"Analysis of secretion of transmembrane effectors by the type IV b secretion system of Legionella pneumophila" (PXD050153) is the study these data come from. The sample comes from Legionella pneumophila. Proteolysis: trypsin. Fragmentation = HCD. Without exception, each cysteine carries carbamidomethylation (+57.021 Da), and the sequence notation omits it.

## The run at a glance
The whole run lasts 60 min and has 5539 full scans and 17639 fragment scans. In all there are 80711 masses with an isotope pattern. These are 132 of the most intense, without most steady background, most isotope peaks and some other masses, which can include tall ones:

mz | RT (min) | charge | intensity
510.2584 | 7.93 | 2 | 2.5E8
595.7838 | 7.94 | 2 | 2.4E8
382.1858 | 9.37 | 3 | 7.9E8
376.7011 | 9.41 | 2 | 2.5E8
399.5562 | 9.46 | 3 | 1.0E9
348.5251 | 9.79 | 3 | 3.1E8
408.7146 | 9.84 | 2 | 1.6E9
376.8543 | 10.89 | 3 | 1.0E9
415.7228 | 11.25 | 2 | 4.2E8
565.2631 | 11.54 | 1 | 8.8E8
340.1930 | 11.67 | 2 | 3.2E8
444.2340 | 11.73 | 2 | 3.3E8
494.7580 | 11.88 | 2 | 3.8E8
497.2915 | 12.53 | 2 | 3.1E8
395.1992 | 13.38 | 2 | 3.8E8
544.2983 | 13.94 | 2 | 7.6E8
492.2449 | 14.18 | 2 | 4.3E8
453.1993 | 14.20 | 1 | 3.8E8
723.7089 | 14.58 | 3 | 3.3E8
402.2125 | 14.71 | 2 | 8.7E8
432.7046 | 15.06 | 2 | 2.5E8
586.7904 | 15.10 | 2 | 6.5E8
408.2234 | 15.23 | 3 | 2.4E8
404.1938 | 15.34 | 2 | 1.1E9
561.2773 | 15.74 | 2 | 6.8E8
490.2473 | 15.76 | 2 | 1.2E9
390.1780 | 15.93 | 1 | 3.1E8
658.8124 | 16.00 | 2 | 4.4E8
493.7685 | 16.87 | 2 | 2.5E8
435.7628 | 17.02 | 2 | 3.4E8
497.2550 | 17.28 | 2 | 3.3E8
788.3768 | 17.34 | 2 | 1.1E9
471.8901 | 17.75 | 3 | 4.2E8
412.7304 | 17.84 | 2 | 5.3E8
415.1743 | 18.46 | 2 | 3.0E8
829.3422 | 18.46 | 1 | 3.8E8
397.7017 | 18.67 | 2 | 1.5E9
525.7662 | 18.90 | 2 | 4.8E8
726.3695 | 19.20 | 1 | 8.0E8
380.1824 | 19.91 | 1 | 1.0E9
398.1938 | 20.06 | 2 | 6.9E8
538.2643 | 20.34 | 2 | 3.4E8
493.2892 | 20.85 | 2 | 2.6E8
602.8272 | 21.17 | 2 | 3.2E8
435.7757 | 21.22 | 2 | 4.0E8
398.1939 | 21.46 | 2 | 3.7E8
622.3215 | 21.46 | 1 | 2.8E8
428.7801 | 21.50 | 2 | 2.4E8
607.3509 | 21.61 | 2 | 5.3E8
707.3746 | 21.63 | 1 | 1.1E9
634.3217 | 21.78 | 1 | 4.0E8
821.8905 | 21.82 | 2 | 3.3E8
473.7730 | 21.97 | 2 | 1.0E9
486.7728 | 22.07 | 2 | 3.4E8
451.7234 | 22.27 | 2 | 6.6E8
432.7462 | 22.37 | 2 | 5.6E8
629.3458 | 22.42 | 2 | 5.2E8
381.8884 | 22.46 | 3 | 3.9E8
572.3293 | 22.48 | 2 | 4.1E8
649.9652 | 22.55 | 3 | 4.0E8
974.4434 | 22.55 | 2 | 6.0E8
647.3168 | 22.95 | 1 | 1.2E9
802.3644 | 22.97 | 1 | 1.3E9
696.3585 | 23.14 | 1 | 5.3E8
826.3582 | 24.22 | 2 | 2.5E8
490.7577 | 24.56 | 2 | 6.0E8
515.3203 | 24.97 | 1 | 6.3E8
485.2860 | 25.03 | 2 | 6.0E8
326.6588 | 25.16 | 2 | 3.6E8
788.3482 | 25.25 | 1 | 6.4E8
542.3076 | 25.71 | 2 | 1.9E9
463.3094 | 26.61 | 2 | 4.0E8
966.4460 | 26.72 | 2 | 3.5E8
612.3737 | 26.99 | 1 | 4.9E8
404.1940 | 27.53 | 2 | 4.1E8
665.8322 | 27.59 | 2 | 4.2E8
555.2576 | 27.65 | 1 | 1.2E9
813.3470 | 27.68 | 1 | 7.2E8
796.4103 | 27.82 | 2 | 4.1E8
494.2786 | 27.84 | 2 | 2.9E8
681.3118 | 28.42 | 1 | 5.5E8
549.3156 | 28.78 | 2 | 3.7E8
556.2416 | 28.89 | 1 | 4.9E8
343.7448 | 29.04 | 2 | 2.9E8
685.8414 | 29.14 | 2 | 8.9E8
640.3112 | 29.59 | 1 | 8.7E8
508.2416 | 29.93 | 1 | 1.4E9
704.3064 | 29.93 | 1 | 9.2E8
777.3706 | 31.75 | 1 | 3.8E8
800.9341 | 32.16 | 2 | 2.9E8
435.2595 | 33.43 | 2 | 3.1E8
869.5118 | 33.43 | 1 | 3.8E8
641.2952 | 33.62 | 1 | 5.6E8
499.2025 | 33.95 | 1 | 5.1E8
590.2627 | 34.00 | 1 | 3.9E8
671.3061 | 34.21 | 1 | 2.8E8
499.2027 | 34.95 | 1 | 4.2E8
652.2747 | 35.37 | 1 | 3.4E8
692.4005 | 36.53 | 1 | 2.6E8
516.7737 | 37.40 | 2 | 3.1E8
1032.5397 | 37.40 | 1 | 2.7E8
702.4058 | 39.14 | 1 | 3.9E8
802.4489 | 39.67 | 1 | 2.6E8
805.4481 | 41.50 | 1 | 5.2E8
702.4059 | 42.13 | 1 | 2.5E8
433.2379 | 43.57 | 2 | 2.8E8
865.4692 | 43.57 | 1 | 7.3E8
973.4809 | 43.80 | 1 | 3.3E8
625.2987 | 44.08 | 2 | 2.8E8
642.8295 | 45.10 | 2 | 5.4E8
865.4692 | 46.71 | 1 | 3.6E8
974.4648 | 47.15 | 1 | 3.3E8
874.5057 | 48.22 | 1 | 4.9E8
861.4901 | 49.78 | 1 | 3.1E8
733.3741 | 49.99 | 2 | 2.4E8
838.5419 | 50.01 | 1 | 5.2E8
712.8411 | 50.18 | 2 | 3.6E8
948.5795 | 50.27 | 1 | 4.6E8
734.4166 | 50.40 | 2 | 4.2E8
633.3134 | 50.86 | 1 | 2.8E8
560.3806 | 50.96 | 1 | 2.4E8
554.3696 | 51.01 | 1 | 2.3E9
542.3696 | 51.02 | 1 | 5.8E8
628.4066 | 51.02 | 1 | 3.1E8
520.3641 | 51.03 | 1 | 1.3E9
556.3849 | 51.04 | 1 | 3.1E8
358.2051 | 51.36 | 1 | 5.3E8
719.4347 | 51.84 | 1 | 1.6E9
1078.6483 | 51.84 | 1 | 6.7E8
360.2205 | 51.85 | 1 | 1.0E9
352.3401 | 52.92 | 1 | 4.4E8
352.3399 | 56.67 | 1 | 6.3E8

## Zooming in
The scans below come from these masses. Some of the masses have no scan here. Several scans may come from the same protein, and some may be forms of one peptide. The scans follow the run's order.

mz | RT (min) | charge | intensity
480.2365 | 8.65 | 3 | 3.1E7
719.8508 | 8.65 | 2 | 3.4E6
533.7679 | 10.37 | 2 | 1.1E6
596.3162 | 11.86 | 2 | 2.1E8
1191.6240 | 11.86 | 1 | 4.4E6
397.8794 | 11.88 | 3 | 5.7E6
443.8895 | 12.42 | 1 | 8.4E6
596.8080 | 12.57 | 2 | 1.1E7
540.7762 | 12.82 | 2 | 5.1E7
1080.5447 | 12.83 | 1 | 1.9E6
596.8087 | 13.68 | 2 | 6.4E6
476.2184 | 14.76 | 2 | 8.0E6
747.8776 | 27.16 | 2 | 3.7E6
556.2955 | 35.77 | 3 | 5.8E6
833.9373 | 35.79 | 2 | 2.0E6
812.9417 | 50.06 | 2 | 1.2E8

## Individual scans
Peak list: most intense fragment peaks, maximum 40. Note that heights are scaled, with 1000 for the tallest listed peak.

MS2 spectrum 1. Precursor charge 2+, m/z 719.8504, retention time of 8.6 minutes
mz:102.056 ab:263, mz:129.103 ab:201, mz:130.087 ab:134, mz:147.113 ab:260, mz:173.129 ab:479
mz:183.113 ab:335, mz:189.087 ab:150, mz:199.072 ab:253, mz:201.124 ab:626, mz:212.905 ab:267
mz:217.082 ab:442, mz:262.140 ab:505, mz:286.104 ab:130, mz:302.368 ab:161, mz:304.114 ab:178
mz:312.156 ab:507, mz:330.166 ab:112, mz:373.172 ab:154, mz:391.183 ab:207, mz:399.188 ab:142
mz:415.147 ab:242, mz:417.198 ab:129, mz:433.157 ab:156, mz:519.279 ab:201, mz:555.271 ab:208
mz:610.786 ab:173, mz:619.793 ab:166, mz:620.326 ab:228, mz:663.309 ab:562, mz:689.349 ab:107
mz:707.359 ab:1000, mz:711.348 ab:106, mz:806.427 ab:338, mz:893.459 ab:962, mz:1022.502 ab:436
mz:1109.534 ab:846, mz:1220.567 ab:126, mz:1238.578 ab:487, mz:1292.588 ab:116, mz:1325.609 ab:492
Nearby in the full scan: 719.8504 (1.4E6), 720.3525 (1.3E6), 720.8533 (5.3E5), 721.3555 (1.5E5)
ID: ISESESVSTKEDK
Chance of being right: 99%
From: Dihydrolipoyllysine-residue succinyltransferase component of 2-oxoglutarate dehydrogenase complex (sucB, Q5ZY40)
Fragment matches: 102.06 = immonium E; 129.10 = y1-H2O; 130.09 = y1-NH3; 147.11 = y1; 173.13 = a2; 183.11 = b2-H2O; 189.09 = internal ST; 199.07 = internal SE-H2O; 201.12 = b2; 217.08 = internal SE; 262.14 = y2; 286.10 = internal SES-H2O; 304.11 = internal SES; 312.16 = b3-H2O; 330.17 = b3; 373.17 = y3-H2O; 391.18 = y3; 399.19 = b4-H2O; 417.20 = b4; 433.16 = internal SESE; 519.28 = y4; 555.27 = y10++; 610.79 = y11-H2O++; 619.79 = y11++; 620.33 = y5; 663.31 = y12++; 689.35 = y6-H2O; 707.36 = y6; 806.43 = y7; 893.46 = y8; 1022.50 = y9; 1109.53 = y10; 1220.57 = y11-H2O; 1238.58 = y11; 1292.59 = b12; 1325.61 = y12

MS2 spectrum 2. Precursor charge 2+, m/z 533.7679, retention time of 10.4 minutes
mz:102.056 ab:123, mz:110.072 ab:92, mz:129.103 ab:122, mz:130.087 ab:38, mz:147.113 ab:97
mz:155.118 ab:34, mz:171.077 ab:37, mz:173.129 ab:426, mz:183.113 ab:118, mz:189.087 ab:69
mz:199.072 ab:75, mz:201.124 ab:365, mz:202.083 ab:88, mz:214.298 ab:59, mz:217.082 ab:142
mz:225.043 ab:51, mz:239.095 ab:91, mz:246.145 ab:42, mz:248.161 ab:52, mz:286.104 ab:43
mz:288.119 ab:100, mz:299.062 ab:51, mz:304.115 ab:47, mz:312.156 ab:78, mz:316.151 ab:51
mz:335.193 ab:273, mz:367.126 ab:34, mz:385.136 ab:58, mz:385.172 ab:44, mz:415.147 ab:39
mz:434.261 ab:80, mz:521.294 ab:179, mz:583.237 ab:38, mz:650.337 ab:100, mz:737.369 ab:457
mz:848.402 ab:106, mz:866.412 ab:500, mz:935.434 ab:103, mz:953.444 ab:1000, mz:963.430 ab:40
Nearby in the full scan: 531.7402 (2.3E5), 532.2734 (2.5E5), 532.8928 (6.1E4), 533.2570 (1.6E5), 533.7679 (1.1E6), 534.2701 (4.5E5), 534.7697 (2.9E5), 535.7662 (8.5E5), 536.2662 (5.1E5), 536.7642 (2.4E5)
Relative to scan 1, the neutral mass is about 372.16 Da lighter. Shared peaks include that scan's b2 and y1. Shifted by that mass: that scan's y5 to 248.16 (y2 here), y6 to 335.19 (y3 here), y7 to 434.26 (y4 here), y8 to 521.29 (y5 here), y9 to 650.34 (y6 here).
ID: ISESESVSTK
Chance of being right: 99%
From: Dihydrolipoyllysine-residue succinyltransferase component of 2-oxoglutarate dehydrogenase complex (sucB, Q5ZY40)
Fragment matches: 102.06 = immonium E; 129.10 = y1-H2O; 130.09 = y1-NH3; 147.11 = y1; 171.08 = internal ST-H2O; 173.13 = a2; 183.11 = b2-H2O; 189.09 = internal ST; 199.07 = internal SE-H2O; 201.12 = b2; 217.08 = internal SE; 248.16 = y2; 286.10 = internal SES-H2O; 304.12 = internal SES; 312.16 = b3-H2O; 316.15 = internal ESV; 335.19 = y3; 434.26 = y4; 521.29 = y5; 650.34 = y6; 737.37 = y7; 848.40 = y8-H2O; 866.41 = y8; 935.43 = y9-H2O; 953.44 = y9

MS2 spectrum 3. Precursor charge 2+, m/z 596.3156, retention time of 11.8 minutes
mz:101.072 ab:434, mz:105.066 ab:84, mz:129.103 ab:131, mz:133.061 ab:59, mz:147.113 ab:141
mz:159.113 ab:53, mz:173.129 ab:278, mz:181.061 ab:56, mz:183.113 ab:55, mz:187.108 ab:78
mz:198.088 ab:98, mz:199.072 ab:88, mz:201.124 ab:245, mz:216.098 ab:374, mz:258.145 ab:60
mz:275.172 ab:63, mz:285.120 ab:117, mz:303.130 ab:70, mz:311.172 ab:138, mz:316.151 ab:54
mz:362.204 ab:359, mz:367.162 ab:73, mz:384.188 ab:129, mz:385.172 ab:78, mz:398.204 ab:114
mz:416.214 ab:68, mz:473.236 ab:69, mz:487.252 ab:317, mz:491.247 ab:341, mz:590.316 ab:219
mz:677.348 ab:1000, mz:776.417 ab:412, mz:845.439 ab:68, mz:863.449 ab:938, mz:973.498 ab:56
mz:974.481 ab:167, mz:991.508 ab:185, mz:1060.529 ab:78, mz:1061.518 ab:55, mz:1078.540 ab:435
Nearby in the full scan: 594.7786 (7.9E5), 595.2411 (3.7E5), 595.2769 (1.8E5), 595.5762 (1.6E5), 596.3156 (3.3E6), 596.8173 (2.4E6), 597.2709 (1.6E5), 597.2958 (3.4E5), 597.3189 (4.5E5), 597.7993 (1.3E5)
ID: ISQSVSVESQK
Chance of being right: 99%
From: Dihydrolipoyllysine-residue succinyltransferase component of 2-oxoglutarate dehydrogenase complex (sucB, Q5ZY40)
Fragment matches: 101.07 = immonium Q; 129.10 = y1-H2O; 147.11 = y1; 159.11 = internal SV-CO; 173.13 = a2; 183.11 = b2-H2O; 187.11 = internal SV; 198.09 = internal SQ-H2O; 201.12 = b2; 216.10 = internal SQ; 258.15 = y2-NH3; 275.17 = y2; 285.12 = internal SQS-H2O; 303.13 = internal SQS; 311.17 = b3-H2O; 316.15 = internal SVE; 362.20 = y3; 398.20 = b4-H2O; 416.21 = b4; 473.24 = y4-H2O; 487.25 = y9-H2O++; 491.25 = y4; 590.32 = y5; 677.35 = y6; 776.42 = y7; 845.44 = y8-H2O; 863.45 = y8; 973.50 = y9-H2O; 974.48 = y9-NH3; 991.51 = y9; 1060.53 = y10-H2O; 1061.52 = y10-NH3; 1078.54 = y10

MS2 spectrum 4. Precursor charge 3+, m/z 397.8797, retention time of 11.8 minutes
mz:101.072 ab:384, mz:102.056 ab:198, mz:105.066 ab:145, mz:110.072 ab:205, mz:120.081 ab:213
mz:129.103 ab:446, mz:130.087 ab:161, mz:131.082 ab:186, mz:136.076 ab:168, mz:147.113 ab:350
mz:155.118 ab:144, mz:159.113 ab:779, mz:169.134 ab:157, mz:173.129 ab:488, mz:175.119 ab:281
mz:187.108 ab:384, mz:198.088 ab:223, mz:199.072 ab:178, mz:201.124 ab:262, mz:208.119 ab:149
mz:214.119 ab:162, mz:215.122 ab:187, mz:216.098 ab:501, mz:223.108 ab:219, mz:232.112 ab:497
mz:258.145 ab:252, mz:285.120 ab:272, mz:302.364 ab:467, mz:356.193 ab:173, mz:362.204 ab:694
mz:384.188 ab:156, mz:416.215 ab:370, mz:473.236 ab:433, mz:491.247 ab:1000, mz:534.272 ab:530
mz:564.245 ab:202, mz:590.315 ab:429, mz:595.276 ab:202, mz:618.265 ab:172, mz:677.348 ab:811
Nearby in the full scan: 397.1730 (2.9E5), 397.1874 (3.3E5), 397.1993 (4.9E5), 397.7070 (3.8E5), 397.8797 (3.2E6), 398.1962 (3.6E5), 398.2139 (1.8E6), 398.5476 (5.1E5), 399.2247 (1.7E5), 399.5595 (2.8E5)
The same neutral mass as scan 3, in a different charge state and at about the same time. Shared peaks include scan 3's b2, b4, y1, y3, y4, y5 and y6.
ID: ISQSVSVESQK
Chance of being right: 99%
From: Dihydrolipoyllysine-residue succinyltransferase component of 2-oxoglutarate dehydrogenase complex (sucB, Q5ZY40)
Fragment matches: 101.07 = immonium Q; 102.06 = immonium E; 129.10 = y1-H2O; 130.09 = y1-NH3; 147.11 = y1; 173.13 = a2; 201.12 = b2; 258.15 = y2-NH3; 362.20 = y3; 416.22 = b4; 473.24 = y4-H2O; 491.25 = y4; 590.32 = y5; 677.35 = y6

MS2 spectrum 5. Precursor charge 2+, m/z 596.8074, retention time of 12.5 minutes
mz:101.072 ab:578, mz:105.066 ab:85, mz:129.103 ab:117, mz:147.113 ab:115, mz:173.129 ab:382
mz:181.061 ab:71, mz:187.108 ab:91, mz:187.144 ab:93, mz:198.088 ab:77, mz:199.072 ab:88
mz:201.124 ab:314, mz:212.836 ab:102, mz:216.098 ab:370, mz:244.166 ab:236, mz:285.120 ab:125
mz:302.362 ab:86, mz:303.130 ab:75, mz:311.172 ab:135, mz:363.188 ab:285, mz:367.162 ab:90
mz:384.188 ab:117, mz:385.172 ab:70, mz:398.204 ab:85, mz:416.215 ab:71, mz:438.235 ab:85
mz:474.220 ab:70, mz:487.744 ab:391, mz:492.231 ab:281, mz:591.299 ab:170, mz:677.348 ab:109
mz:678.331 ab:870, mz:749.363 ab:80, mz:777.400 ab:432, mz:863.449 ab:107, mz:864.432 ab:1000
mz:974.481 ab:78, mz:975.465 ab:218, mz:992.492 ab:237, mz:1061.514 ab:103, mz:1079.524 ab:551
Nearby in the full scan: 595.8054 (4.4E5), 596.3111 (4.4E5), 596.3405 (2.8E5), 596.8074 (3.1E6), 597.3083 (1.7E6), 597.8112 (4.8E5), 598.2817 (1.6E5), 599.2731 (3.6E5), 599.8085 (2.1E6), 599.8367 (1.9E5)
Against scan 4, this peptide measures about 0.98 Da heavier. Recurring here: that scan's b2, b4 and y1. Moved by the same mass: scan 4's y3 to 363.19, y4 to 492.23, y5 to 591.30, y6 to 678.33.
ID: ISQSVSVESQ[Deamidated]K
Chance of being right: 98%
From: Dihydrolipoyllysine-residue succinyltransferase component of 2-oxoglutarate dehydrogenase complex (sucB, Q5ZY40)
Fragment matches: 101.07 = immonium Q; 129.10 = y1-H2O; 147.11 = y1; 173.13 = a2; 187.11 = internal SV; 198.09 = internal SQ-H2O; 201.12 = b2; 216.10 = internal SQ; 285.12 = internal SQS-H2O; 303.13 = internal SQS; 311.17 = b3-H2O; 363.19 = y3; 398.20 = b4-H2O; 416.22 = b4; 474.22 = y4-H2O; 487.74 = y9-H2O++; 492.23 = y4; 591.30 = y5; 678.33 = y6; 777.40 = y7; 864.43 = y8; 974.48 = y9-H2O; 975.47 = y9-NH3; 992.49 = y9; 1061.51 = y10-H2O; 1079.52 = y10

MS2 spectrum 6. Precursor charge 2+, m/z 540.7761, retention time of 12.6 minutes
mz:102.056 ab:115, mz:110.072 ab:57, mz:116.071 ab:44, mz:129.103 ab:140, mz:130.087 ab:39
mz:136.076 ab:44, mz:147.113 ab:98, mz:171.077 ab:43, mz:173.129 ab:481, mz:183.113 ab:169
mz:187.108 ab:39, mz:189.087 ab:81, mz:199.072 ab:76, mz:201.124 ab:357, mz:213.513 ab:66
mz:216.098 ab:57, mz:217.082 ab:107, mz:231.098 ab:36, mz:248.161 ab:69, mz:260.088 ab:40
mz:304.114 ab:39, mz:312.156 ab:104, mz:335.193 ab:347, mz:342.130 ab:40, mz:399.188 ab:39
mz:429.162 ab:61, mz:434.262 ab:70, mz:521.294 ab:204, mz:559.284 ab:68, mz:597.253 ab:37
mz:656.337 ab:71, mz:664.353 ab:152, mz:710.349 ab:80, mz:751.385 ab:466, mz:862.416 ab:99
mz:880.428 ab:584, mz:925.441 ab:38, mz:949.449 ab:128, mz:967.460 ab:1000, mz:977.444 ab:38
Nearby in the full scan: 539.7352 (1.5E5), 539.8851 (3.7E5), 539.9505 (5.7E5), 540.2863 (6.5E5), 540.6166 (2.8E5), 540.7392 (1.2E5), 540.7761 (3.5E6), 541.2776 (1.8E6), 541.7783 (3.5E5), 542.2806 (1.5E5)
Relative to scan 2, this peptide measures about 14.02 Da heavier. The peaks in common include scan 2's b2, y1, y2, y3, y4 and y5. Shifted by that mass: scan 2's y6 to 664.35, y7 to 751.39, y8 to 880.43, y9 to 967.46.
ID: ISESE[Methyl]SVSTK
Chance of being right: 90%
From: Dihydrolipoyllysine-residue succinyltransferase component of 2-oxoglutarate dehydrogenase complex (sucB, Q5ZY40)
Fragment matches: 102.06 = immonium E; 129.10 = y1-H2O; 130.09 = y1-NH3; 147.11 = y1; 171.08 = internal ST-H2O; 173.13 = a2; 183.11 = b2-H2O; 187.11 = internal SV; 189.09 = internal ST; 199.07 = internal SE-H2O; 201.12 = b2; 217.08 = internal SE; 231.10 = internal SE[Methyl]; 248.16 = y2; 304.11 = internal SES; 312.16 = b3-H2O; 335.19 = y3; 399.19 = b4-H2O; 434.26 = y4; 521.29 = y5; 664.35 = y6; 751.39 = y7; 862.42 = y8-H2O; 880.43 = y8; 949.45 = y9-H2O; 967.46 = y9

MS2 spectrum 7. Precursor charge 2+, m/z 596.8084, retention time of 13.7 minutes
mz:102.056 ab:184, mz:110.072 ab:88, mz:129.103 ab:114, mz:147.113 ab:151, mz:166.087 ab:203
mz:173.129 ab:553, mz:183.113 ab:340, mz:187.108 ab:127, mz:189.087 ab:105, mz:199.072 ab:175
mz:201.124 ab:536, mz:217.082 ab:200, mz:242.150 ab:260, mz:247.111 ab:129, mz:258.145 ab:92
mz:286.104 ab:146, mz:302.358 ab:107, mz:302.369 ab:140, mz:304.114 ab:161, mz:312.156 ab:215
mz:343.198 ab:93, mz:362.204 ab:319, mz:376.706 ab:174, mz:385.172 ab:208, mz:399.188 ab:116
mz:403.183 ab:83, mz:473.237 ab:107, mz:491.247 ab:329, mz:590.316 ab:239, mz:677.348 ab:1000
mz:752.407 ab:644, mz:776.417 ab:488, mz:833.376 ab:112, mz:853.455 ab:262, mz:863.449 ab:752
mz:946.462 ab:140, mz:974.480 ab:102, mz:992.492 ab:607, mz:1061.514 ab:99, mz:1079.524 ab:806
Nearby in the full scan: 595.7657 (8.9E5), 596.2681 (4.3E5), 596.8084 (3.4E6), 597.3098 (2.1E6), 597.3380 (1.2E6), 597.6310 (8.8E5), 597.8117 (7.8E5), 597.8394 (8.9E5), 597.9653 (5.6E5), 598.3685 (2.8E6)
The same precursor as scan 5. A modification may sit on another residue here, which would move the fragments between the two sites. Shared peaks include scan 5's b2, y1, y9 and y10.
ID: ISQ[Deamidated]SVSVESQK
Chance of being right: 99%
From: Dihydrolipoyllysine-residue succinyltransferase component of 2-oxoglutarate dehydrogenase complex (sucB, Q5ZY40)
Fragment matches: 102.06 = immonium E; 129.10 = y1-H2O; 147.11 = y1; 173.13 = a2; 183.11 = b2-H2O; 187.11 = internal SV; 189.09 = internal SQ[Deamidated]-CO; 199.07 = internal SQ[Deamidated]-H2O; 201.12 = b2; 217.08 = internal SQ[Deamidated]; 258.15 = y2-NH3; 286.10 = internal SQ[Deamidated]S-H2O; 304.11 = internal SQ[Deamidated]S; 312.16 = b3-H2O; 362.20 = y3; 399.19 = b4-H2O; 403.18 = internal SQ[Deamidated]SV; 473.24 = y4-H2O; 491.25 = y4; 590.32 = y5; 677.35 = y6; 776.42 = y7; 863.45 = y8; 974.48 = y9-H2O; 992.49 = y9; 1061.51 = y10-H2O; 1079.52 = y10

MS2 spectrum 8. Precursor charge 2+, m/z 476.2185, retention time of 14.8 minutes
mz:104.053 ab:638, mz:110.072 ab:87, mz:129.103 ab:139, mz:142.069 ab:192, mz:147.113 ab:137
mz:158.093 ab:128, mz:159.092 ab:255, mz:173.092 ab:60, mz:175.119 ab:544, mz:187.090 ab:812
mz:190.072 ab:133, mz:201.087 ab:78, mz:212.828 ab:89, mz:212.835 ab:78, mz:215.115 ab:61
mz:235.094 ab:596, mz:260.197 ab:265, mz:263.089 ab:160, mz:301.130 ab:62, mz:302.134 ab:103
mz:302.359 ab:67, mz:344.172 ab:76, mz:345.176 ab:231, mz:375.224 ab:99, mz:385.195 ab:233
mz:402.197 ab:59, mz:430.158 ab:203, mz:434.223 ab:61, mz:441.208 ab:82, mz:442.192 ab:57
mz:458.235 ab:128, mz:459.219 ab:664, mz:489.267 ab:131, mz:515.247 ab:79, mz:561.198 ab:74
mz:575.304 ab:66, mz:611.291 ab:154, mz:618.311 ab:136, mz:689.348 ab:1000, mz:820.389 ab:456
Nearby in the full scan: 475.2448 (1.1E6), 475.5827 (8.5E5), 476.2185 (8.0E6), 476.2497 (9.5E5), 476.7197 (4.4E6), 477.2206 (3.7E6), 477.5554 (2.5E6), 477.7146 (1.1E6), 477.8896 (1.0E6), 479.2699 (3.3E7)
ID: MMAENDLK
Chance of being right: 99%
From: Dihydrolipoyllysine-residue succinyltransferase component of 2-oxoglutarate dehydrogenase complex (sucB, Q5ZY40)
Fragment matches: 104.05 = immonium M; 129.10 = y1-H2O; 147.11 = y1; 173.09 = internal AE-CO; 201.09 = internal AE; 235.09 = a2; 260.20 = y2; 263.09 = b2; 345.18 = y6++; 375.22 = y3; 430.16 = internal AEND; 489.27 = y4; 618.31 = y5; 689.35 = y6; 820.39 = y7

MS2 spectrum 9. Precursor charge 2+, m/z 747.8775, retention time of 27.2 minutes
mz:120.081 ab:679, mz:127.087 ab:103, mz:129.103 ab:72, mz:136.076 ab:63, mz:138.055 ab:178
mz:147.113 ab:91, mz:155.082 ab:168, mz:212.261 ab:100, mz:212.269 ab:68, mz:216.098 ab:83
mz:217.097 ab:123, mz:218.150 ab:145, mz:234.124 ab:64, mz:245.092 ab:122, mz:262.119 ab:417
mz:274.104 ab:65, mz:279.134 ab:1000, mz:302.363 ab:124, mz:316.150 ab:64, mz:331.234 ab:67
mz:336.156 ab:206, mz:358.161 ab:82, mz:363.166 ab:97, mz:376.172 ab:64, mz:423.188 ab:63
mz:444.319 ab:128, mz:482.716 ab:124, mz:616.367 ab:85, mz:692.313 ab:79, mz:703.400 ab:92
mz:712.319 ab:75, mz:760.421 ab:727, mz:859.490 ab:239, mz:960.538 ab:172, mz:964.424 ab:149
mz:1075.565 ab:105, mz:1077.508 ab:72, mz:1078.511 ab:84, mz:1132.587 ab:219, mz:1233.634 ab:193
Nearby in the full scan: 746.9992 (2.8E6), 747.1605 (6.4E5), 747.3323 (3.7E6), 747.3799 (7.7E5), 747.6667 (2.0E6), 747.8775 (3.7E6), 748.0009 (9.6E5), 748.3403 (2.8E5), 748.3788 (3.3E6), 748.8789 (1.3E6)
ID: FNTGDTVGSGDLLAK
Chance of being right: 99%
From: Dihydrolipoyllysine-residue succinyltransferase component of 2-oxoglutarate dehydrogenase complex (sucB, Q5ZY40)
Fragment matches: 120.08 = immonium F; 129.10 = y1-H2O; 147.11 = y1; 216.10 = internal NT; 218.15 = y2; 234.12 = a2; 245.09 = b2-NH3; 262.12 = b2; 274.10 = internal TGD; 316.15 = internal DTV; 331.23 = y3; 363.17 = b3; 444.32 = y4; 616.37 = y6; 703.40 = y7; 760.42 = y8; 859.49 = y9; 960.54 = y10; 1075.57 = y11; 1132.59 = y12; 1233.63 = y13

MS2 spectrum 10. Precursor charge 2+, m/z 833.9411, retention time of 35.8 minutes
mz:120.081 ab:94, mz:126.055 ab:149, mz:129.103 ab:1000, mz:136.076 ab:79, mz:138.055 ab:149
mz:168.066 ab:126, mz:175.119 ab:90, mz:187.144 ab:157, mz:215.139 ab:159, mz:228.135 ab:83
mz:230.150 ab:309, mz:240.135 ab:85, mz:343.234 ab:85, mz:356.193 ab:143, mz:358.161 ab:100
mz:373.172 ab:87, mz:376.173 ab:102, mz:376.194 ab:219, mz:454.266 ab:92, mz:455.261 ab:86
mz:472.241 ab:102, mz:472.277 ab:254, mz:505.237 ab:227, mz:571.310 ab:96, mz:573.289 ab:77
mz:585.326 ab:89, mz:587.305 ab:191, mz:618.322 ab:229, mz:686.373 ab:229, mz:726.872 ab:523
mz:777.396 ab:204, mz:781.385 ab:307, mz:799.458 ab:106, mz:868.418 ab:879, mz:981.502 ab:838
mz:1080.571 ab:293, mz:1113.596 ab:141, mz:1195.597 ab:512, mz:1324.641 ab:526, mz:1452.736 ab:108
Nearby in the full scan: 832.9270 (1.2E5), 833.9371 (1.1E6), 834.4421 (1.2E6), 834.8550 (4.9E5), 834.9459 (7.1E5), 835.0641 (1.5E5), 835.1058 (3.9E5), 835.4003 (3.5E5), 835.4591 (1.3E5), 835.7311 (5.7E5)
ID: ITKEDVLSYIESNR
Chance of being right: 99%
From: Dihydrolipoyllysine-residue succinyltransferase component of 2-oxoglutarate dehydrogenase complex (sucB, Q5ZY40)
Fragment matches: 136.08 = immonium Y; 175.12 = y1; 187.14 = a2; 215.14 = b2; 230.15 = internal TK; 343.23 = b3; 373.17 = internal KED; 376.19 = y3; 454.27 = b4-H2O; 472.24 = internal KEDV; 472.28 = b4; 505.24 = y4; 587.31 = b5; 618.32 = y5; 686.37 = b6; 726.87 = y12++; 777.40 = y13++; 781.39 = y6; 799.46 = b7; 868.42 = y7; 981.50 = y8; 1080.57 = y9; 1195.60 = y10; 1324.64 = y11; 1452.74 = y12

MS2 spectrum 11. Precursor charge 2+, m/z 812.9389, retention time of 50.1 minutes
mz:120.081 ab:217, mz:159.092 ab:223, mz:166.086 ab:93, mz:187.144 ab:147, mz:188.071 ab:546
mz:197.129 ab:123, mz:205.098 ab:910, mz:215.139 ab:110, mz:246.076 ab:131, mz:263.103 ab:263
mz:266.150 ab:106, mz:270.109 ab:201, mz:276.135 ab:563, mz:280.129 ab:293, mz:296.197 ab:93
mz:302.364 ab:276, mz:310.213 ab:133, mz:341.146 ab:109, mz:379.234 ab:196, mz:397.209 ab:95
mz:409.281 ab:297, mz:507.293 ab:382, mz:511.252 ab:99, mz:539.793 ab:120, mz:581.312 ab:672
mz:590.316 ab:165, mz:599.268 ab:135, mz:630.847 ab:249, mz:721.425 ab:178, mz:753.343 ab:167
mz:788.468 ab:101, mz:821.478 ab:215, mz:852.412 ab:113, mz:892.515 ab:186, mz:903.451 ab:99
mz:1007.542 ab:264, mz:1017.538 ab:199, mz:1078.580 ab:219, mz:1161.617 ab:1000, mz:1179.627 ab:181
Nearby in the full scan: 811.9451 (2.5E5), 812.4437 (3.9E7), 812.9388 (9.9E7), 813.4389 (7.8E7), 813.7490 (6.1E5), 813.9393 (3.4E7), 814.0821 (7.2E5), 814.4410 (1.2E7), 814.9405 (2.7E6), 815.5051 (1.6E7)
ID: VPVLPESVADATVAAW
Chance of being right: 99%
From: Dihydrolipoyllysine-residue succinyltransferase component of 2-oxoglutarate dehydrogenase complex (sucB, Q5ZY40)
Fragment matches: 159.09 = immonium W; 197.13 = b2; 205.10 = y1; 276.14 = y2; 296.20 = b3; 310.21 = internal PVL; 409.28 = b4; 599.27 = internal PESVAD; 821.48 = b8; 892.52 = b9; 903.45 = y9; 1007.54 = b10; 1078.58 = b11; 1161.62 = b12-H2O; 1179.63 = b12

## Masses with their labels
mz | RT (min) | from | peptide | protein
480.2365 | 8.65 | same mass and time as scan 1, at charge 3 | ISESESVSTKEDK | sucB
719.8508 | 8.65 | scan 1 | ISESESVSTKEDK | sucB
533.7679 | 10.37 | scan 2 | ISESESVSTK | sucB
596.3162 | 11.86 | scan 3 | ISQSVSVESQK | sucB
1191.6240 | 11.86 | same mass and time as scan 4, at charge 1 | ISQSVSVESQK | sucB
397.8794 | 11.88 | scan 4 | ISQSVSVESQK | sucB
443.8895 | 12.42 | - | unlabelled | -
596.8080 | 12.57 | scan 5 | ISQSVSVESQ[Deamidated]K | sucB
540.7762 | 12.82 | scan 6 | ISESE[Methyl]SVSTK | sucB
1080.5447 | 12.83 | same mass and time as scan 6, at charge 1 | ISESE[Methyl]SVSTK | sucB
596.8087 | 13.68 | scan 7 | ISQ[Deamidated]SVSVESQK | sucB
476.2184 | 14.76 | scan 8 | MMAENDLK | sucB
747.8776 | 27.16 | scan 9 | FNTGDTVGSGDLLAK | sucB
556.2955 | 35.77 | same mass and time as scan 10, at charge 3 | ITKEDVLSYIESNR | sucB
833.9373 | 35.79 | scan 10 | ITKEDVLSYIESNR | sucB
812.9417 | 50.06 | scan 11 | VPVLPESVADATVAAW | sucB

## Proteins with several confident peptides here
- Scans 1, 2, 3, 4, 5, 6, 7, 8, 9, 10 and 11: 7 peptides of Dihydrolipoyllysine-residue succinyltransferase component of 2-oxoglutarate dehydrogenase complex (sucB, Q5ZY40). These scans cover residues 7-22, 61-86, 101-113, 122-129 and 142-155 of its 409 residues.